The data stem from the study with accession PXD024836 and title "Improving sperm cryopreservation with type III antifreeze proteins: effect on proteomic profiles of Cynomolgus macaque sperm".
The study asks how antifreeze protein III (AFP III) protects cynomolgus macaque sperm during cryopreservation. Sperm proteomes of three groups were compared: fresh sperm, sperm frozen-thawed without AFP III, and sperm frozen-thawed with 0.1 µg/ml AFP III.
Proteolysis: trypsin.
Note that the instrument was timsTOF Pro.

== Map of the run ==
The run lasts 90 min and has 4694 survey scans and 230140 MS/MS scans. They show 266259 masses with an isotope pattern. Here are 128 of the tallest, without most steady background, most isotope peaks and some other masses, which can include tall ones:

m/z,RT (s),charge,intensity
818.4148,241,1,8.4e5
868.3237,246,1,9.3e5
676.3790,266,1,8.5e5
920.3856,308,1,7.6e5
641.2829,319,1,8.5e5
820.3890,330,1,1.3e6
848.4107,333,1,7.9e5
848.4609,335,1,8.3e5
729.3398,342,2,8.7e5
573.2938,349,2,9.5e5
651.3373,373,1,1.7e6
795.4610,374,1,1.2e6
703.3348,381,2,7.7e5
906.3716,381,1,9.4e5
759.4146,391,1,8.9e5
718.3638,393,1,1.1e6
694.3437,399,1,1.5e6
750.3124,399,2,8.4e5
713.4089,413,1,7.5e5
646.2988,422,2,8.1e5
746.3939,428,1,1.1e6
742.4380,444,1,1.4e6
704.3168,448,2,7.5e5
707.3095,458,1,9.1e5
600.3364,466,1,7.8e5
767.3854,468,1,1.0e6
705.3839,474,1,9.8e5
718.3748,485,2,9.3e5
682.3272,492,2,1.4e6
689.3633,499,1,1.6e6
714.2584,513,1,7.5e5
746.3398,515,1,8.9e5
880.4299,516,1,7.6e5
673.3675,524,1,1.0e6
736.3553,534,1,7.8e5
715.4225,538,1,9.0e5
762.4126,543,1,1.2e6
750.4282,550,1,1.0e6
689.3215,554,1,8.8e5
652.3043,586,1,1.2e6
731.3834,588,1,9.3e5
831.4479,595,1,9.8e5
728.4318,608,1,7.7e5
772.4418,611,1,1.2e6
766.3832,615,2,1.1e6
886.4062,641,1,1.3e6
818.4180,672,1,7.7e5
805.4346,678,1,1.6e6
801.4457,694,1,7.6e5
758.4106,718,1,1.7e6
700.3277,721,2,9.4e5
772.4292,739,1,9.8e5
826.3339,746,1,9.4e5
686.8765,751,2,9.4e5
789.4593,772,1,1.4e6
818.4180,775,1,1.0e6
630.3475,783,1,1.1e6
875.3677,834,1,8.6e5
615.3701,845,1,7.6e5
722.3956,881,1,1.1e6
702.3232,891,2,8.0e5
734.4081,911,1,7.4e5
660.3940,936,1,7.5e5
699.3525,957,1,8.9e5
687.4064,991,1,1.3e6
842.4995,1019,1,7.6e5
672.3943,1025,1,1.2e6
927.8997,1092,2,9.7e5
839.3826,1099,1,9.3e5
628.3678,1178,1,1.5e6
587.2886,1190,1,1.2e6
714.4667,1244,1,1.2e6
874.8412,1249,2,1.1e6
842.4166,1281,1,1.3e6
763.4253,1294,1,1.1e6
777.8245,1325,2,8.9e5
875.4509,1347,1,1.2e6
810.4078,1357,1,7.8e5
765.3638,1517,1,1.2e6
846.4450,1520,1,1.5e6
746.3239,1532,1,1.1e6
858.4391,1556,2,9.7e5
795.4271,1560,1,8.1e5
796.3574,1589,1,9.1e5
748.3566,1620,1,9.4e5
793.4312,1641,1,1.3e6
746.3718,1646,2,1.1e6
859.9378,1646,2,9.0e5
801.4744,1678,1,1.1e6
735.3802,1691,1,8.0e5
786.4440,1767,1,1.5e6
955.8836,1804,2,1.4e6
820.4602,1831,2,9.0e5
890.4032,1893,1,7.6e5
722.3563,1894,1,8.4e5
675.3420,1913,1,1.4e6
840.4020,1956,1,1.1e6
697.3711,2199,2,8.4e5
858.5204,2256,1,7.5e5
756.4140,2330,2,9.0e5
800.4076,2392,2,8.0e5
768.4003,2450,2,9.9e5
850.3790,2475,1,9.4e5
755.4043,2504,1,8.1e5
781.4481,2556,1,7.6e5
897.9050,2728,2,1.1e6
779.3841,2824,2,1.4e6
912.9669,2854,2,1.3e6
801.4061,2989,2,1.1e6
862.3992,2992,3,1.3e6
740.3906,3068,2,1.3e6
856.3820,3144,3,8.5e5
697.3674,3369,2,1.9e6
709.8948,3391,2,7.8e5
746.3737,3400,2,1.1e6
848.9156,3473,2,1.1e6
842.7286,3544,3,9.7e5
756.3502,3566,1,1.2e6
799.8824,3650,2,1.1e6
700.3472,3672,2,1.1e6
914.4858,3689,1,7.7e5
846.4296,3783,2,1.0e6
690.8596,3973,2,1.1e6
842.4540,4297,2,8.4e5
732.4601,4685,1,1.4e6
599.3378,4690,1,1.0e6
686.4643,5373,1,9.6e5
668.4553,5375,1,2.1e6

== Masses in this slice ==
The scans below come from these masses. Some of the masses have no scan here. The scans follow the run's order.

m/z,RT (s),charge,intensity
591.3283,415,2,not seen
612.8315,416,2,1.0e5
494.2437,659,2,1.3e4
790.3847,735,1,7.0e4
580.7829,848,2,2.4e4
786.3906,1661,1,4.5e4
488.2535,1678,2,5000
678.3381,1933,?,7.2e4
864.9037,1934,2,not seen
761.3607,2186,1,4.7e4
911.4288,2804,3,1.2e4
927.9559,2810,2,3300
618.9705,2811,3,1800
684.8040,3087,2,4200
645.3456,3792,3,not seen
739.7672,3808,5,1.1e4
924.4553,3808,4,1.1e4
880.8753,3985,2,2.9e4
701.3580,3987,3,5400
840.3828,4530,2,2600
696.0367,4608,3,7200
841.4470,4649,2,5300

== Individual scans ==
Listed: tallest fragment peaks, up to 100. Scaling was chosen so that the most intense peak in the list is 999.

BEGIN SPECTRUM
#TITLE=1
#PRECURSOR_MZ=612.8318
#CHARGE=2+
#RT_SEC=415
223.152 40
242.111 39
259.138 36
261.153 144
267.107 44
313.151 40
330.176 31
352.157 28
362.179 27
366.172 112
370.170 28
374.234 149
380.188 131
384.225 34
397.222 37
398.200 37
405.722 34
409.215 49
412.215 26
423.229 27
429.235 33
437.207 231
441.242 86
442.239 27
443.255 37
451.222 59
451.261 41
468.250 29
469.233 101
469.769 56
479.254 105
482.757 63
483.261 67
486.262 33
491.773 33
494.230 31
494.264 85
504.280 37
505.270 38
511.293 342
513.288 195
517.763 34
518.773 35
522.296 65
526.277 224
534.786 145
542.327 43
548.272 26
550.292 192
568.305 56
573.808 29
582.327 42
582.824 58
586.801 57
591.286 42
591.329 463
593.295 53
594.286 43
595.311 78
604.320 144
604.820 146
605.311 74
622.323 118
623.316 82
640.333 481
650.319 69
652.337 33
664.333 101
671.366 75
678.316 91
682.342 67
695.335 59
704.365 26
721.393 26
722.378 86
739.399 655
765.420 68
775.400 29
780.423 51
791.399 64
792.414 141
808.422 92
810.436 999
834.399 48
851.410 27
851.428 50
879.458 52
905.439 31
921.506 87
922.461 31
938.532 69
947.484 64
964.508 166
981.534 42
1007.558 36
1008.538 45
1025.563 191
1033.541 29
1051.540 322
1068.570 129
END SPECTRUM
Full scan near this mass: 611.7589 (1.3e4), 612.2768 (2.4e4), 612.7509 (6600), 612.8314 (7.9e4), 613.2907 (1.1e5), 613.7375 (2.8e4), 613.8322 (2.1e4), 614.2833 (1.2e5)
Candidate peptides:
1. (+43.01)-GVSKAVEHINK	0.85
Fragment assignments: y2 at 261.15, y3 at 374.23, y4 at 511.29, y5 at 640.33, y6 at 739.40, y7 at 810.44, y7^2 at 405.72, y8 at 938.53, y8^2 at 469.77, y9 at 1025.56, y9^2 at 513.29, b5 at 486.26, b8 at 851.43, b9 at 964.51, b9^2 at 482.76, y4-17 at 494.26, y5-18 at 622.32, y6-18 at 721.39, y6-17 at 722.38, y8-17 at 921.51, y9-18 at 1007.56, y9-17 at 1008.54, y9-18^2 at 504.28, b4-17 at 398.20, b5-18 at 468.25, b5-17 at 469.23, b6-17 at 568.31, b8-17 at 834.40, b9-17 at 947.48, a3 at 259.14, precursor-17^2 at 604.32, internal EH at 267.11, internal EHI-18 at 362.18, internal VEH at 366.17, internal EHI at 380.19, internal AVEH at 437.21, internal VEHI at 479.25, internal EHIN at 494.23, b9^2 M+1 at 483.26, precursor-17^2 M+1 at 604.82

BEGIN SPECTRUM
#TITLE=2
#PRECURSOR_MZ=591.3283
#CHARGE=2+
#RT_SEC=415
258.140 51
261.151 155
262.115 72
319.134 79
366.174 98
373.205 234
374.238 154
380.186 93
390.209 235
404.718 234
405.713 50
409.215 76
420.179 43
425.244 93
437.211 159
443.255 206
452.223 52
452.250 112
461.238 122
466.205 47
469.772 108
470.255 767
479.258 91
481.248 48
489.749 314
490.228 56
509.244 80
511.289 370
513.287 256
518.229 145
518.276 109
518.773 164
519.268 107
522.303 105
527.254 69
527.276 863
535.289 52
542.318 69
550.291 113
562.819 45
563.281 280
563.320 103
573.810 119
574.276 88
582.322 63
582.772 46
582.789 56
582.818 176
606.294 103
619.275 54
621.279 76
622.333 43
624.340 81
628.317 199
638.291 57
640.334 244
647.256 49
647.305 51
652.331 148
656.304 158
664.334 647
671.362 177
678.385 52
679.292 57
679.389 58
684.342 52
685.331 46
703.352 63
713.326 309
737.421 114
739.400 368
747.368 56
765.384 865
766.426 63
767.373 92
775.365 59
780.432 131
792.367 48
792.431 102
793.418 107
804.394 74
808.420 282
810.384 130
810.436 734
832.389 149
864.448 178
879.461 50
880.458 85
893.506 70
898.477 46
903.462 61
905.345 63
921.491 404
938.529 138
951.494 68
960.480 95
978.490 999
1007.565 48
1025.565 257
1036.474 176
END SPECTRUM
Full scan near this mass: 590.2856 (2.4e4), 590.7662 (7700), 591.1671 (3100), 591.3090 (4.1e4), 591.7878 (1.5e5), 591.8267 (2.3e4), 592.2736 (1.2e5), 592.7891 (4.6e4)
Compared with scan 1, this peptide measures about 43.01 Da lighter. Recurring here: scan 1's y4, y5, y6, y7, y8, y8^2, y9 and y9^2. Shifted by that mass: scan 1's b5 to 443.26, b8 to 808.42, b9 to 921.49.
Candidate peptides:
1. GVSKAVEHINK	0.99
Fragment assignments: y2 at 261.15, y3 at 374.24, y4 at 511.29, y5 at 640.33, y6 at 739.40, y7 at 810.44, y8 at 938.53, y8^2 at 469.77, y9 at 1025.57, y9^2 at 513.29, y10^2 at 562.82, b5 at 443.26, b6 at 542.32, b7 at 671.36, b8 at 808.42, b8^2 at 404.72, b9 at 921.49, b10^2 at 518.28, y5-18 at 622.33, y7-18 at 792.43, y7-17 at 793.42, y9-18 at 1007.57, b5-18 at 425.24, b9-18^2 at 452.25, a8 at 780.43, a9 at 893.51, precursor-18^2 at 582.32, precursor-17^2 at 582.82, internal VEH at 366.17, internal EHI at 380.19, internal AVEH at 437.21, internal VEHI at 479.26
Probably co-isolated: GFGGVTHGPPEK, 2+, precursor 591.79. Ions: b3 at 262.12, b4 at 319.13, y3 at 373.21, y4 at 470.26, y5 at 527.28, b7 at 656.30, y6 at 664.33, b8 at 713.33, y7 at 765.38, b9 at 810.38, y8 at 864.45, y10 at 978.49, b11 at 1036.47

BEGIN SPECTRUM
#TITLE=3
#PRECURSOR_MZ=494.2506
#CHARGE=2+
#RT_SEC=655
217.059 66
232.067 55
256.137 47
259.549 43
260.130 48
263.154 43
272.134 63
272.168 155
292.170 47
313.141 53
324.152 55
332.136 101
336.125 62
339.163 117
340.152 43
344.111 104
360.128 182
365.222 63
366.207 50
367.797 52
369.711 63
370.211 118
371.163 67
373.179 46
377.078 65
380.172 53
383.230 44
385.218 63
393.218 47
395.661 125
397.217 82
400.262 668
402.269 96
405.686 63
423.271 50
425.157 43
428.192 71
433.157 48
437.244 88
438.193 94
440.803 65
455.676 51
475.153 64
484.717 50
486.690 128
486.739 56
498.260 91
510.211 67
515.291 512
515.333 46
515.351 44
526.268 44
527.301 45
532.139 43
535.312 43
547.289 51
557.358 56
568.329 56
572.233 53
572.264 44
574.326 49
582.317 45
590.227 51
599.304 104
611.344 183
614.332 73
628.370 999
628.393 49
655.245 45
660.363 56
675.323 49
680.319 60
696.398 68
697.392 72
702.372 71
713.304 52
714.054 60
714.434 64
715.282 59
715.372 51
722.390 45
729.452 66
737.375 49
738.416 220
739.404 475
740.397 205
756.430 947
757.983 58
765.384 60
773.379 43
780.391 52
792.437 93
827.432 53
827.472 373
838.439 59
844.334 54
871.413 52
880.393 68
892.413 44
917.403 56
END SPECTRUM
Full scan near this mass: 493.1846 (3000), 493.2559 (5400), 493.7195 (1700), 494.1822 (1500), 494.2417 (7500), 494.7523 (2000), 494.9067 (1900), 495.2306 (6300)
Candidate peptides:
1. C(+57.02)AQIDKPR	0.99
Fragment assignments: y2 at 272.17, y3 at 400.26, y4 at 515.29, y5 at 628.37, y6 at 756.43, y7 at 827.47, b3 at 360.13, y3-17 at 383.23, y4-17 at 498.26, y5-17 at 611.34, y6-18 at 738.42, y6-17 at 739.40, y6-18^2 at 369.71, y6-17^2 at 370.21, a3 at 332.14

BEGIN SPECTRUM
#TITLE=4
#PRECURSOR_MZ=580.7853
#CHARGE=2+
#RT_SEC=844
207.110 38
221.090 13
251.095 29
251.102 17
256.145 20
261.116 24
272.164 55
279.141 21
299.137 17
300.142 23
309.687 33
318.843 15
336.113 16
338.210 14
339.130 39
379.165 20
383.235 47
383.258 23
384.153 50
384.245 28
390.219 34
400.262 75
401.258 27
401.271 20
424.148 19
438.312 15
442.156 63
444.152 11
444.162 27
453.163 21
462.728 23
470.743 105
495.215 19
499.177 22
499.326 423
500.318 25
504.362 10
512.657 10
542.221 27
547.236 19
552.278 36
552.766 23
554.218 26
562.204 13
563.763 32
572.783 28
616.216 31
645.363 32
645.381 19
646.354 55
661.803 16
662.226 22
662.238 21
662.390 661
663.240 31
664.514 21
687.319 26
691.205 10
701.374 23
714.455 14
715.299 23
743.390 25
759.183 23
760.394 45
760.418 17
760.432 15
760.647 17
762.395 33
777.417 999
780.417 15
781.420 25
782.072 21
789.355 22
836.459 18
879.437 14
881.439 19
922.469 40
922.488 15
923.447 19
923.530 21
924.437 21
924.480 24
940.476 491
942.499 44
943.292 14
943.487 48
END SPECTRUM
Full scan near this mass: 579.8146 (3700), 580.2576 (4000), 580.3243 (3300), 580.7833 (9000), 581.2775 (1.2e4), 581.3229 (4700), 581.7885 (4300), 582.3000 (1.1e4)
Candidate peptides:
1. GYYDYVKPR	0.99
Fragment assignments: y3 at 400.26, y4 at 499.33, y5 at 662.39, y6 at 777.42, y7 at 940.48, y7^2 at 470.74, y8^2 at 552.28, b2 at 221.09, b3 at 384.15, b4 at 499.18, b5 at 662.24, y3-17 at 383.24, y5-17 at 645.36, y6-17 at 760.39, y7-18 at 922.47, y7-17 at 923.45, internal YYD at 442.16

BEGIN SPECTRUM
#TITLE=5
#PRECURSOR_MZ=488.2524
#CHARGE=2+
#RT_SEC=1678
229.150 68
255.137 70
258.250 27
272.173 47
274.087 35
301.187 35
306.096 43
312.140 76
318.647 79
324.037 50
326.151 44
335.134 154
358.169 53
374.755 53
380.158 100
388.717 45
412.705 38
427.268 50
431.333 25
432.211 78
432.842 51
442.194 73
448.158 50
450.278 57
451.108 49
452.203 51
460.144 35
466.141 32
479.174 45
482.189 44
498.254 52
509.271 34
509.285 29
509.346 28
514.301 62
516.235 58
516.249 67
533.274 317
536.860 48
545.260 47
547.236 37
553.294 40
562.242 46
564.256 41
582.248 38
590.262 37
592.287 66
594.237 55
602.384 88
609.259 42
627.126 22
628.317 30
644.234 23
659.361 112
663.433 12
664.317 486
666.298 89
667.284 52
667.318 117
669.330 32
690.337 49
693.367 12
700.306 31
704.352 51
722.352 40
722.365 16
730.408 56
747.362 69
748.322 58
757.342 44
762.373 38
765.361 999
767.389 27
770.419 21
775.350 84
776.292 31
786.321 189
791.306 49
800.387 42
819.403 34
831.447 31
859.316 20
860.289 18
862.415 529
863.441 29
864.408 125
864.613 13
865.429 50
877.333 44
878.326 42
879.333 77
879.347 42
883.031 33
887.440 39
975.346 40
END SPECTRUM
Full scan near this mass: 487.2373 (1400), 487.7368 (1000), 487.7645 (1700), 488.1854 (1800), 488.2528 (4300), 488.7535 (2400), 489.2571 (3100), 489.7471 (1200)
Candidate peptides:
1. IPTMFNPR	0.98
Fragment assignments: y2 at 272.17, y4 at 533.27, y5 at 664.32, y6 at 765.36, y7 at 862.42, b6 at 704.35, y4-17 at 516.25, y6-18 at 747.36, internal TMF at 380.16

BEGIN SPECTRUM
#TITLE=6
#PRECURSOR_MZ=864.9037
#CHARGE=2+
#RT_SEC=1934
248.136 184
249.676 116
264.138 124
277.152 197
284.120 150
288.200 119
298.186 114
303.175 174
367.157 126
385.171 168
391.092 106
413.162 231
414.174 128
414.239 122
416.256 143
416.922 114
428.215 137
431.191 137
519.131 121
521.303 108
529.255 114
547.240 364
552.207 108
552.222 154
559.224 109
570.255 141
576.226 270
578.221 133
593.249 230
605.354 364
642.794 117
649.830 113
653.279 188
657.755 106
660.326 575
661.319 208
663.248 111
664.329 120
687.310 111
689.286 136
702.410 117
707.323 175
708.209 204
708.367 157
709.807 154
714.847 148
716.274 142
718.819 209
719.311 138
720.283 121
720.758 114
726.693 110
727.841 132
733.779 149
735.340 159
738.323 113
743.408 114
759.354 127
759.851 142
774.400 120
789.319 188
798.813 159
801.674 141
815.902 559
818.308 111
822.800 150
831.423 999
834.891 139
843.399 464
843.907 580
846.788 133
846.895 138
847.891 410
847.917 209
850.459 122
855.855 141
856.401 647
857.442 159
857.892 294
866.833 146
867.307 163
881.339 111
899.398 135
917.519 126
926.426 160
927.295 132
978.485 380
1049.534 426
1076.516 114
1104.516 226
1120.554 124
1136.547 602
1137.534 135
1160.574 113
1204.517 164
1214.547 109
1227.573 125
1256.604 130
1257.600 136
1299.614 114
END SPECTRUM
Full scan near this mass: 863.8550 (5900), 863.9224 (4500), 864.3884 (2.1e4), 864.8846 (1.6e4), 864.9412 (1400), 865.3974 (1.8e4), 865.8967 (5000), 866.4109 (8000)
Candidate peptides:
1. QTAEYSAFK(+43.01)LENER	0.90
Fragment assignments: y4 at 547.24, y5 at 660.33, y6 at 831.42, y7 at 978.49, y8 at 1049.53, y9 at 1136.55, y10 at 1299.61, y11^2 at 714.85, b5 at 593.25, b3-17 at 284.12, b4-17 at 413.16, b5-17 at 576.23, b6-17 at 663.25, b8-17 at 881.34, precursor-17^2 at 856.40

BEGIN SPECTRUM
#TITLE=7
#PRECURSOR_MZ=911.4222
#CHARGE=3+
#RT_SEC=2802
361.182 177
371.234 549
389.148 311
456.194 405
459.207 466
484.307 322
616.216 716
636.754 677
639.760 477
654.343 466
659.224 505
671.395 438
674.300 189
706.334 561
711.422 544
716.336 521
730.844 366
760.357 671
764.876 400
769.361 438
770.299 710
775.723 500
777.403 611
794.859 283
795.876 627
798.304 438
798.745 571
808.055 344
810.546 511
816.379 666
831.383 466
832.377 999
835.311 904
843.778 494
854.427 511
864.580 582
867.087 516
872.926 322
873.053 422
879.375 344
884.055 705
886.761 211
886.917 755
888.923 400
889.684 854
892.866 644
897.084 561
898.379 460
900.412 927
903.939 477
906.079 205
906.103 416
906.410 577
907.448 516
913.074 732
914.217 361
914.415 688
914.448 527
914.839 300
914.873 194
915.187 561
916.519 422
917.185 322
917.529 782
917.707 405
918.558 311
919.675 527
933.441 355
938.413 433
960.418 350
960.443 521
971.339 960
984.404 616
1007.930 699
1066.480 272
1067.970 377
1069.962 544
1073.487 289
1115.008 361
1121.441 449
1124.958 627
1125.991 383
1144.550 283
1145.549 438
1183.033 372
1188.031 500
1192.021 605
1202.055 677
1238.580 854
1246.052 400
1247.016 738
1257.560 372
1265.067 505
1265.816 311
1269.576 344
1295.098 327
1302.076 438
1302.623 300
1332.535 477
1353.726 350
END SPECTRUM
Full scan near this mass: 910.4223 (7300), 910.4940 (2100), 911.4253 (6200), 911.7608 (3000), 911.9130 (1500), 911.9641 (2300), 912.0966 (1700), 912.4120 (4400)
Candidate peptides:
1. KIELDTFSEC(+57.02)VHEAIQENQEQGK	0.90
Fragment assignments: y7 at 832.38, y8 at 960.44, y10 at 1144.55, y21^2 at 1246.05, y22^2 at 1302.62, b3 at 371.23, b4 at 484.31, b13^2 at 794.86, b15^2 at 886.92, b21^2 at 1265.07, y17-18^2 at 1007.93, b20-18^2 at 1192.02

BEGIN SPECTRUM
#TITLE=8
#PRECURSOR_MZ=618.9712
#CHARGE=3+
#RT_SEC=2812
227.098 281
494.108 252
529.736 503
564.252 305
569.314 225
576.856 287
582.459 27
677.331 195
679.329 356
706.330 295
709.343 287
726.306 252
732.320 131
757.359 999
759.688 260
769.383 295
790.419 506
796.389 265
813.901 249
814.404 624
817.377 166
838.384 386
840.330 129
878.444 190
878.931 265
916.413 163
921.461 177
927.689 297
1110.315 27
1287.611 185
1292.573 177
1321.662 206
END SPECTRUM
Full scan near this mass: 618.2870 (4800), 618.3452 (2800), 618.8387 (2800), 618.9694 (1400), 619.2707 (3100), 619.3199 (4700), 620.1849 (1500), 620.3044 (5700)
Candidate peptides:
1. VELPETHQMLLQTC(+57.02)R	0.99
Fragment assignments: y4 at 564.25, y5 at 677.33, y6 at 790.42, y7 at 921.46, y10 at 1287.61, y12^2 at 757.36, y13^2 at 813.90

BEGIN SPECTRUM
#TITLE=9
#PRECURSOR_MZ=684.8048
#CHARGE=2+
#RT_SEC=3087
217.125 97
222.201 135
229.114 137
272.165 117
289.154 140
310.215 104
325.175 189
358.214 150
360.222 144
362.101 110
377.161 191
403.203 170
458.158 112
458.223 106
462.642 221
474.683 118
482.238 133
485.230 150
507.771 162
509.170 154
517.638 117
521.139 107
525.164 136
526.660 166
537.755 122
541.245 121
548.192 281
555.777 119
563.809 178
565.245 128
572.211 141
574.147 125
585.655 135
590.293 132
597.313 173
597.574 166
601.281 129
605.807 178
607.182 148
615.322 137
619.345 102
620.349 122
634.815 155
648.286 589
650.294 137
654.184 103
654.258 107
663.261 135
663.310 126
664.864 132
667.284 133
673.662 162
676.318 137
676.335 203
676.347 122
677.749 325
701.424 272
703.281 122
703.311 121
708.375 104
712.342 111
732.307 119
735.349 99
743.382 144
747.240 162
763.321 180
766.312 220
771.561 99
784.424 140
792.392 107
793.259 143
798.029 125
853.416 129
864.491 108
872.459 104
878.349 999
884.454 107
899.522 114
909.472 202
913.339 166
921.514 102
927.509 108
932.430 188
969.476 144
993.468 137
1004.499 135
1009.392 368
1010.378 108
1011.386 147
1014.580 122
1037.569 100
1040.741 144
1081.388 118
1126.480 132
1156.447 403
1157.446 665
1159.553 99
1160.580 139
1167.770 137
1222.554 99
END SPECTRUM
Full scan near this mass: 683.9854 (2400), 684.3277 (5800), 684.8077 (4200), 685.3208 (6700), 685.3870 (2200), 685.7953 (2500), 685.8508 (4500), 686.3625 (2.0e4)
Candidate peptides:
1. LVFMDDMNMPR	0.99
Fragment assignments: y2 at 272.17, y3 at 403.20, y5 at 648.29, y6 at 763.32, y7 at 878.35, y8 at 1009.39, y9 at 1156.45, b3 at 360.22, b6-18 at 703.31

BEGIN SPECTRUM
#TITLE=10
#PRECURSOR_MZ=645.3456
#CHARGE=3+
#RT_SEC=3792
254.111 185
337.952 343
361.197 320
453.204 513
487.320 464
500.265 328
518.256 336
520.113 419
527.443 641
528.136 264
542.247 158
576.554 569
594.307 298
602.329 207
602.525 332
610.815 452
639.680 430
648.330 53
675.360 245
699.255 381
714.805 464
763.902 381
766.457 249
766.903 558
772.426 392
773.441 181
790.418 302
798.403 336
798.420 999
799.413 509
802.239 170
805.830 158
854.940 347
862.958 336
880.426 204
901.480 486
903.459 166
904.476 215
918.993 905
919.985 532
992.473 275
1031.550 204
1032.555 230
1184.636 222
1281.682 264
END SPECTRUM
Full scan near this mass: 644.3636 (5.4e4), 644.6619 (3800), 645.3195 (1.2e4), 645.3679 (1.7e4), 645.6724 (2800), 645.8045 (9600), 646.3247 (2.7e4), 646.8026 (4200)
Candidate peptides:
1. PLQSNLLHQMGLQLWR	0.70
Fragment assignments: y2 at 361.20, y4 at 602.33, y10 at 1281.68, y13^2 at 798.42, y15^2 at 918.99, b9 at 1031.55, precursor-17^3 at 639.68, b9 M+1 at 1032.56

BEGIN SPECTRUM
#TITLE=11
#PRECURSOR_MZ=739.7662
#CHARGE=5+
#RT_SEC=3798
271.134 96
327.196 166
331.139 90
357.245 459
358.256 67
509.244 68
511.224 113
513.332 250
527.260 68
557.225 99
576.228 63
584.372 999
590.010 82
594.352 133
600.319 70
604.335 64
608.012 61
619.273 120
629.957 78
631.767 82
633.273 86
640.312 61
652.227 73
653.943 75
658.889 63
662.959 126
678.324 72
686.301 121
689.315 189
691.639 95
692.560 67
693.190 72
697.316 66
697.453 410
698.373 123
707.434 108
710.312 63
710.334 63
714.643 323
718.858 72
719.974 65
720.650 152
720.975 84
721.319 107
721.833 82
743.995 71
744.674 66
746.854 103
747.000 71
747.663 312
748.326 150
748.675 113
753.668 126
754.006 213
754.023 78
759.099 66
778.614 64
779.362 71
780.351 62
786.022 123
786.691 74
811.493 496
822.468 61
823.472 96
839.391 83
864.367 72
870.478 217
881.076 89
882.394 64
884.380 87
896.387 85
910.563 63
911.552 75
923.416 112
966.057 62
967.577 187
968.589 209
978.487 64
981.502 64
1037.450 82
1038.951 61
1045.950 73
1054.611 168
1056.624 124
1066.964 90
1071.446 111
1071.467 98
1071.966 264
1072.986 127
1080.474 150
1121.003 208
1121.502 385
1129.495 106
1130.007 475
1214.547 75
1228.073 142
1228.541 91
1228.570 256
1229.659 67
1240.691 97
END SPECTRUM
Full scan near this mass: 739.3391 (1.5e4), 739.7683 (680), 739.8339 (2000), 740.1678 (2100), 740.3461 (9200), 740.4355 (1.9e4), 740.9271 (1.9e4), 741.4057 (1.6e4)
Candidate peptides:
1. LGIHSESC(+57.02)HGWILGEHGDSSVPVWSGVNIAGVPLK	0.90
Fragment assignments: y3 at 357.25, y5 at 513.33, y6 at 584.37, y7 at 697.45, y8 at 811.49, y9 at 910.56, y10 at 967.58, y11 at 1054.61, y12 at 1240.69, b8 at 884.38, b9^2 at 511.22, b12^2 at 689.32, b19^3 at 691.64, b20^2 at 1080.47, b20^3 at 720.65, b21^2 at 1130.01, b21^3 at 753.67, b22^3 at 786.02, b23^2 at 1228.07, b24^3 at 881.08, b20-18^2 at 1071.47, b21-18^2 at 1121.00, internal WSG at 331.14, b21^3 M+1 at 754.01, b21-18^2 M+1 at 1121.50, b23^2 M+1 at 1228.57

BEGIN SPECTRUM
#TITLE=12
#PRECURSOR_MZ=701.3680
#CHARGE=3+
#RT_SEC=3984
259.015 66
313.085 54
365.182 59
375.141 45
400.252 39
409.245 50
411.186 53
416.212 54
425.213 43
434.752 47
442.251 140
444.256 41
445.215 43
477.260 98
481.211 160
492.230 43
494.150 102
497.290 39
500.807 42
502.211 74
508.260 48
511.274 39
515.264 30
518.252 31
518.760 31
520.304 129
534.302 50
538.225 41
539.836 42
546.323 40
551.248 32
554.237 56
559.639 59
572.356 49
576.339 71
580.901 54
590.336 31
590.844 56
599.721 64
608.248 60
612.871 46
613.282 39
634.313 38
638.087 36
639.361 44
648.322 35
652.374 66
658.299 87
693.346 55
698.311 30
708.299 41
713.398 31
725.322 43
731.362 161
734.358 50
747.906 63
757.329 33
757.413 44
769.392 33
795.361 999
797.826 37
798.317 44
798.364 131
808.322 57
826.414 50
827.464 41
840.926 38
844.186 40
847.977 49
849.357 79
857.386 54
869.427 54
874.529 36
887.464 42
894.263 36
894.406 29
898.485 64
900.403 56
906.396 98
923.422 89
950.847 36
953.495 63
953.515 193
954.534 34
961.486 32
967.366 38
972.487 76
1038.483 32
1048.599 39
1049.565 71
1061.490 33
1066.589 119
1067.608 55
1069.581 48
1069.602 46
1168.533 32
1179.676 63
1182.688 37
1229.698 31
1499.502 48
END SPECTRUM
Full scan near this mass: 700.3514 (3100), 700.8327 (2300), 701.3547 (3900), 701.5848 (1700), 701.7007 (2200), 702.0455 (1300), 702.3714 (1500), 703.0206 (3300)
Candidate peptides:
1. KGPNVVGPFGLLQPFADAM(+15.99)K	0.90
Fragment assignments: y3 at 365.18, y5 at 551.25, y6 at 698.31, y7 at 795.36, y8 at 923.42, y9^2 at 518.76, b7 at 652.37, b10 at 953.52, b10^2 at 477.26, b11 at 1066.59, b12 at 1179.68, b12^2 at 590.34, y4-64 at 416.21, y6-64 at 634.31, y7-64 at 731.36, y8-17 at 906.40, b11-18 at 1048.60, b11-17 at 1049.57

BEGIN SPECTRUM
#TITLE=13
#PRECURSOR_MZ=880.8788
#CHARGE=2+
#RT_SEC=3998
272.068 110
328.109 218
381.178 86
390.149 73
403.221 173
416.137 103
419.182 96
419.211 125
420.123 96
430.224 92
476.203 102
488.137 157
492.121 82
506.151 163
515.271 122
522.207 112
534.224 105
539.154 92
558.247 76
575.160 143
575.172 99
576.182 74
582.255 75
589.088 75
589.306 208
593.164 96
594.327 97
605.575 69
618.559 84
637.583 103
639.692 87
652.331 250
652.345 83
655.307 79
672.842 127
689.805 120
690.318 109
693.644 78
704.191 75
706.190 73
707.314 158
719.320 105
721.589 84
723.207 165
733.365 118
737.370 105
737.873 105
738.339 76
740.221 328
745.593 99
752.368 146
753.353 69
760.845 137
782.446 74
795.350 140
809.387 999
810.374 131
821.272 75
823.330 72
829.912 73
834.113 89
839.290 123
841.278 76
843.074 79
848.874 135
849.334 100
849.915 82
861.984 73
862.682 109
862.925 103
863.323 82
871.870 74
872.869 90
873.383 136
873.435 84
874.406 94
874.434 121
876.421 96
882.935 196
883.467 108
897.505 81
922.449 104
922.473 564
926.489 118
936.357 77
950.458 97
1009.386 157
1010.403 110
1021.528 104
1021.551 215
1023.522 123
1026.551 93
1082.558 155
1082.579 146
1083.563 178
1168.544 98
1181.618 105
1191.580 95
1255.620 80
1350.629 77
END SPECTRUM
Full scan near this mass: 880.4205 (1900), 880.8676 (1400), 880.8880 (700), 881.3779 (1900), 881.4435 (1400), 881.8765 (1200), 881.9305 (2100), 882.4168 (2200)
Candidate peptides:
1. (+42.01)-SC(+57.02)ESSM(+15.99)VLGYWDIR	0.90
Fragment assignments: y3 at 403.22, y4 at 589.31, y5 at 752.37, y6 at 809.39, y7 at 922.47, y8 at 1021.55, y10 at 1255.62, b4 at 506.15, b6 at 740.22, b7 at 839.29, b9 at 1009.39, b2-18 at 272.07, b4-18 at 488.14, b5-18 at 575.17, b7-18 at 821.27, precursor-18^2 at 871.87

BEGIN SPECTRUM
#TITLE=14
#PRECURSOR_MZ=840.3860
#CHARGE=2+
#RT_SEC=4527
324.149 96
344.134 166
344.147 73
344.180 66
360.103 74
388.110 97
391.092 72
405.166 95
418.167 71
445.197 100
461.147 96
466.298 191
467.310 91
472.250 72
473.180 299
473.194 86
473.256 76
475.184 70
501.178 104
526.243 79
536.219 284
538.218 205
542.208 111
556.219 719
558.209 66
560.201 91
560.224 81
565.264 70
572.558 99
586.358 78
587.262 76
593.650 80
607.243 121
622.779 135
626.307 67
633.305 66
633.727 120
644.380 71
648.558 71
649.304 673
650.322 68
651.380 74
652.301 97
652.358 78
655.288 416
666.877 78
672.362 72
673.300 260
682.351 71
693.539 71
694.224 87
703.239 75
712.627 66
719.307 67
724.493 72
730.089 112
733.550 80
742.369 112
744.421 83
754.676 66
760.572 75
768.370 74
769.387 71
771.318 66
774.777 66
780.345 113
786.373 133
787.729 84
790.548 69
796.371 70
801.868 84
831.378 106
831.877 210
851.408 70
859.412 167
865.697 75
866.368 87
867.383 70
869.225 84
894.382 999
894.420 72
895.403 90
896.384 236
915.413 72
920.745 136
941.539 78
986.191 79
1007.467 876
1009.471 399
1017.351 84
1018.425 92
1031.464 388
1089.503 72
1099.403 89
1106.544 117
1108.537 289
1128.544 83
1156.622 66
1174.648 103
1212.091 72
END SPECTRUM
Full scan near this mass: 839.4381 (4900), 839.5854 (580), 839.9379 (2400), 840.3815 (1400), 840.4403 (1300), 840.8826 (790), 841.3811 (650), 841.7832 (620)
Candidate peptides:
1. DDIETVINMLC(+57.02)NSR	0.99
Fragment assignments: y4 at 536.22, y5 at 649.30, y6 at 780.35, y7 at 894.38, y8 at 1007.47, y9 at 1106.54, b3 at 344.15, b4 at 473.19, b6 at 673.30, b7 at 786.37, b9 at 1031.46, y9-17 at 1089.50, b5-18 at 556.22, b6-18 at 655.29, b7-18 at 768.37, precursor-18^2 at 831.38, precursor-17^2 at 831.88, internal IET at 344.18

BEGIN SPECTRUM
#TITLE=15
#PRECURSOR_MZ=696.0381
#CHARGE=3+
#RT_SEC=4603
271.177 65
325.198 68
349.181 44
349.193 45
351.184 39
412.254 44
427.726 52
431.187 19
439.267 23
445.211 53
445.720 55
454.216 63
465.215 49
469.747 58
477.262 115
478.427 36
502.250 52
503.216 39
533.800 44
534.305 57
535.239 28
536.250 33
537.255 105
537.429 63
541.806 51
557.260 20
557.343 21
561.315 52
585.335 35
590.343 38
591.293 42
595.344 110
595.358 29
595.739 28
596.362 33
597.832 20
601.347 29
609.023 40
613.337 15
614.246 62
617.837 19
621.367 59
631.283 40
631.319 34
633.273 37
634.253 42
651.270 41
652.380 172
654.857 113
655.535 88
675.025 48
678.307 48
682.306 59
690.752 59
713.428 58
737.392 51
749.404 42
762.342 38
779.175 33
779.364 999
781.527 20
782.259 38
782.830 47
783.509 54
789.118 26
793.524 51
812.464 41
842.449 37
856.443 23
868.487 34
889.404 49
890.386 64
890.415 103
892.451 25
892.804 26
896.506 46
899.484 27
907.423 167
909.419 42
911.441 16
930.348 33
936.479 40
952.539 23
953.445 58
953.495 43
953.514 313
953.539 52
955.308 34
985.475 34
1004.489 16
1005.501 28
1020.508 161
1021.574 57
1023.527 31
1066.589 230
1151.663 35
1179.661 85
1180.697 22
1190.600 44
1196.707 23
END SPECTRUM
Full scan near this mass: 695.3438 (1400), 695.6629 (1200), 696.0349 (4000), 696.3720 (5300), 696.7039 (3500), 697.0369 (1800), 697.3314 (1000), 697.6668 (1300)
Relative to scan 12, the neutral mass is about 15.99 Da lighter. The peaks in common include scan 12's b7, b10, b10^2, b11, b12 and b12^2. Moved by the same mass: that scan's y3 to 349.19, y6 to 682.31, y7 to 779.36, y8 to 907.42.
Candidate peptides:
1. KGPNVVGPFGLLQPFADAMK	0.90
Fragment assignments: y3 at 349.19, y6 at 682.31, y7 at 779.36, y8 at 907.42, y8^2 at 454.22, y9 at 1020.51, y11 at 1190.60, b6 at 595.36, b7 at 652.38, b9 at 896.51, b10 at 953.51, b10^2 at 477.26, b11 at 1066.59, b11^2 at 533.80, b12 at 1179.66, b12^2 at 590.34, y7-17 at 762.34, y8-18 at 889.40, y8-17 at 890.42, y8-18^2 at 445.21, y9-17^2 at 502.25, y14-18^2 at 737.39, b10-17 at 936.48, internal GLLQ at 412.25, internal PFAD at 431.19, b11^2 M+1 at 534.31

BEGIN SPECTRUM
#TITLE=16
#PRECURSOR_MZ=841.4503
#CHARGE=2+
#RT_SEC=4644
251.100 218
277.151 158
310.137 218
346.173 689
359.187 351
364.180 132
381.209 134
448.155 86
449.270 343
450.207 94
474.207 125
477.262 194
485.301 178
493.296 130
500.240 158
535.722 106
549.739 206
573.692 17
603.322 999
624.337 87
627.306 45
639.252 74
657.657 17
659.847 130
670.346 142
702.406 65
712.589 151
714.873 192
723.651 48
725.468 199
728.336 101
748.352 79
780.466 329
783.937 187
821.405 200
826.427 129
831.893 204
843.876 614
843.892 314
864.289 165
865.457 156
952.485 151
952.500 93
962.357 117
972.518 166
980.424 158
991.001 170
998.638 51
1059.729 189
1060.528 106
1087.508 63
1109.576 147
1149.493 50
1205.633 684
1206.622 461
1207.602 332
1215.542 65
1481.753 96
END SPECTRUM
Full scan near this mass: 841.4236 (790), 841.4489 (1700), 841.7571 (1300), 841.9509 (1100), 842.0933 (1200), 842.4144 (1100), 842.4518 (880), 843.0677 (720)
Candidate peptides:
1. LSYLPGVSELLEAYK	0.85
Fragment assignments: y3 at 381.21, y7 at 865.46, y8 at 952.50, y11 at 1205.63, y11^2 at 603.32, y12^2 at 659.85, y13 at 1481.75, b3 at 364.18, b4 at 477.26, b3-18 at 346.17, a4 at 449.27

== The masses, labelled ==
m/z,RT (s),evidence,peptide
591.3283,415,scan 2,GVSKAVEHINK
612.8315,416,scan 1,(+43.01)-GVSKAVEHINK
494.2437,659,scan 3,C(+57.02)AQIDKPR
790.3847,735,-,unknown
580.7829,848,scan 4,GYYDYVKPR
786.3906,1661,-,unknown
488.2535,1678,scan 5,IPTMFNPR
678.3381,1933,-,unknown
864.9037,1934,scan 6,QTAEYSAFK(+43.01)LENER
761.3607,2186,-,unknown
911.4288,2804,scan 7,KIELDTFSEC(+57.02)VHEAIQENQEQGK
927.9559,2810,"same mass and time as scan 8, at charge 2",VELPETHQMLLQTC(+57.02)R
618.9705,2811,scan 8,VELPETHQMLLQTC(+57.02)R
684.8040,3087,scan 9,LVFMDDMNMPR
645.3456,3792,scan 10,PLQSNLLHQMGLQLWR (uncertain)
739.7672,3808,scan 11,LGIHSESC(+57.02)HGWILGEHGDSSVPVWSGVNIAGVPLK
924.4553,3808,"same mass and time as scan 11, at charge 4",LGIHSESC(+57.02)HGWILGEHGDSSVPVWSGVNIAGVPLK
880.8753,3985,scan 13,(+42.01)-SC(+57.02)ESSM(+15.99)VLGYWDIR
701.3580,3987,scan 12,KGPNVVGPFGLLQPFADAM(+15.99)K
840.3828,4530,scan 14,DDIETVINMLC(+57.02)NSR
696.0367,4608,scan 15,KGPNVVGPFGLLQPFADAMK
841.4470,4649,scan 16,LSYLPGVSELLEAYK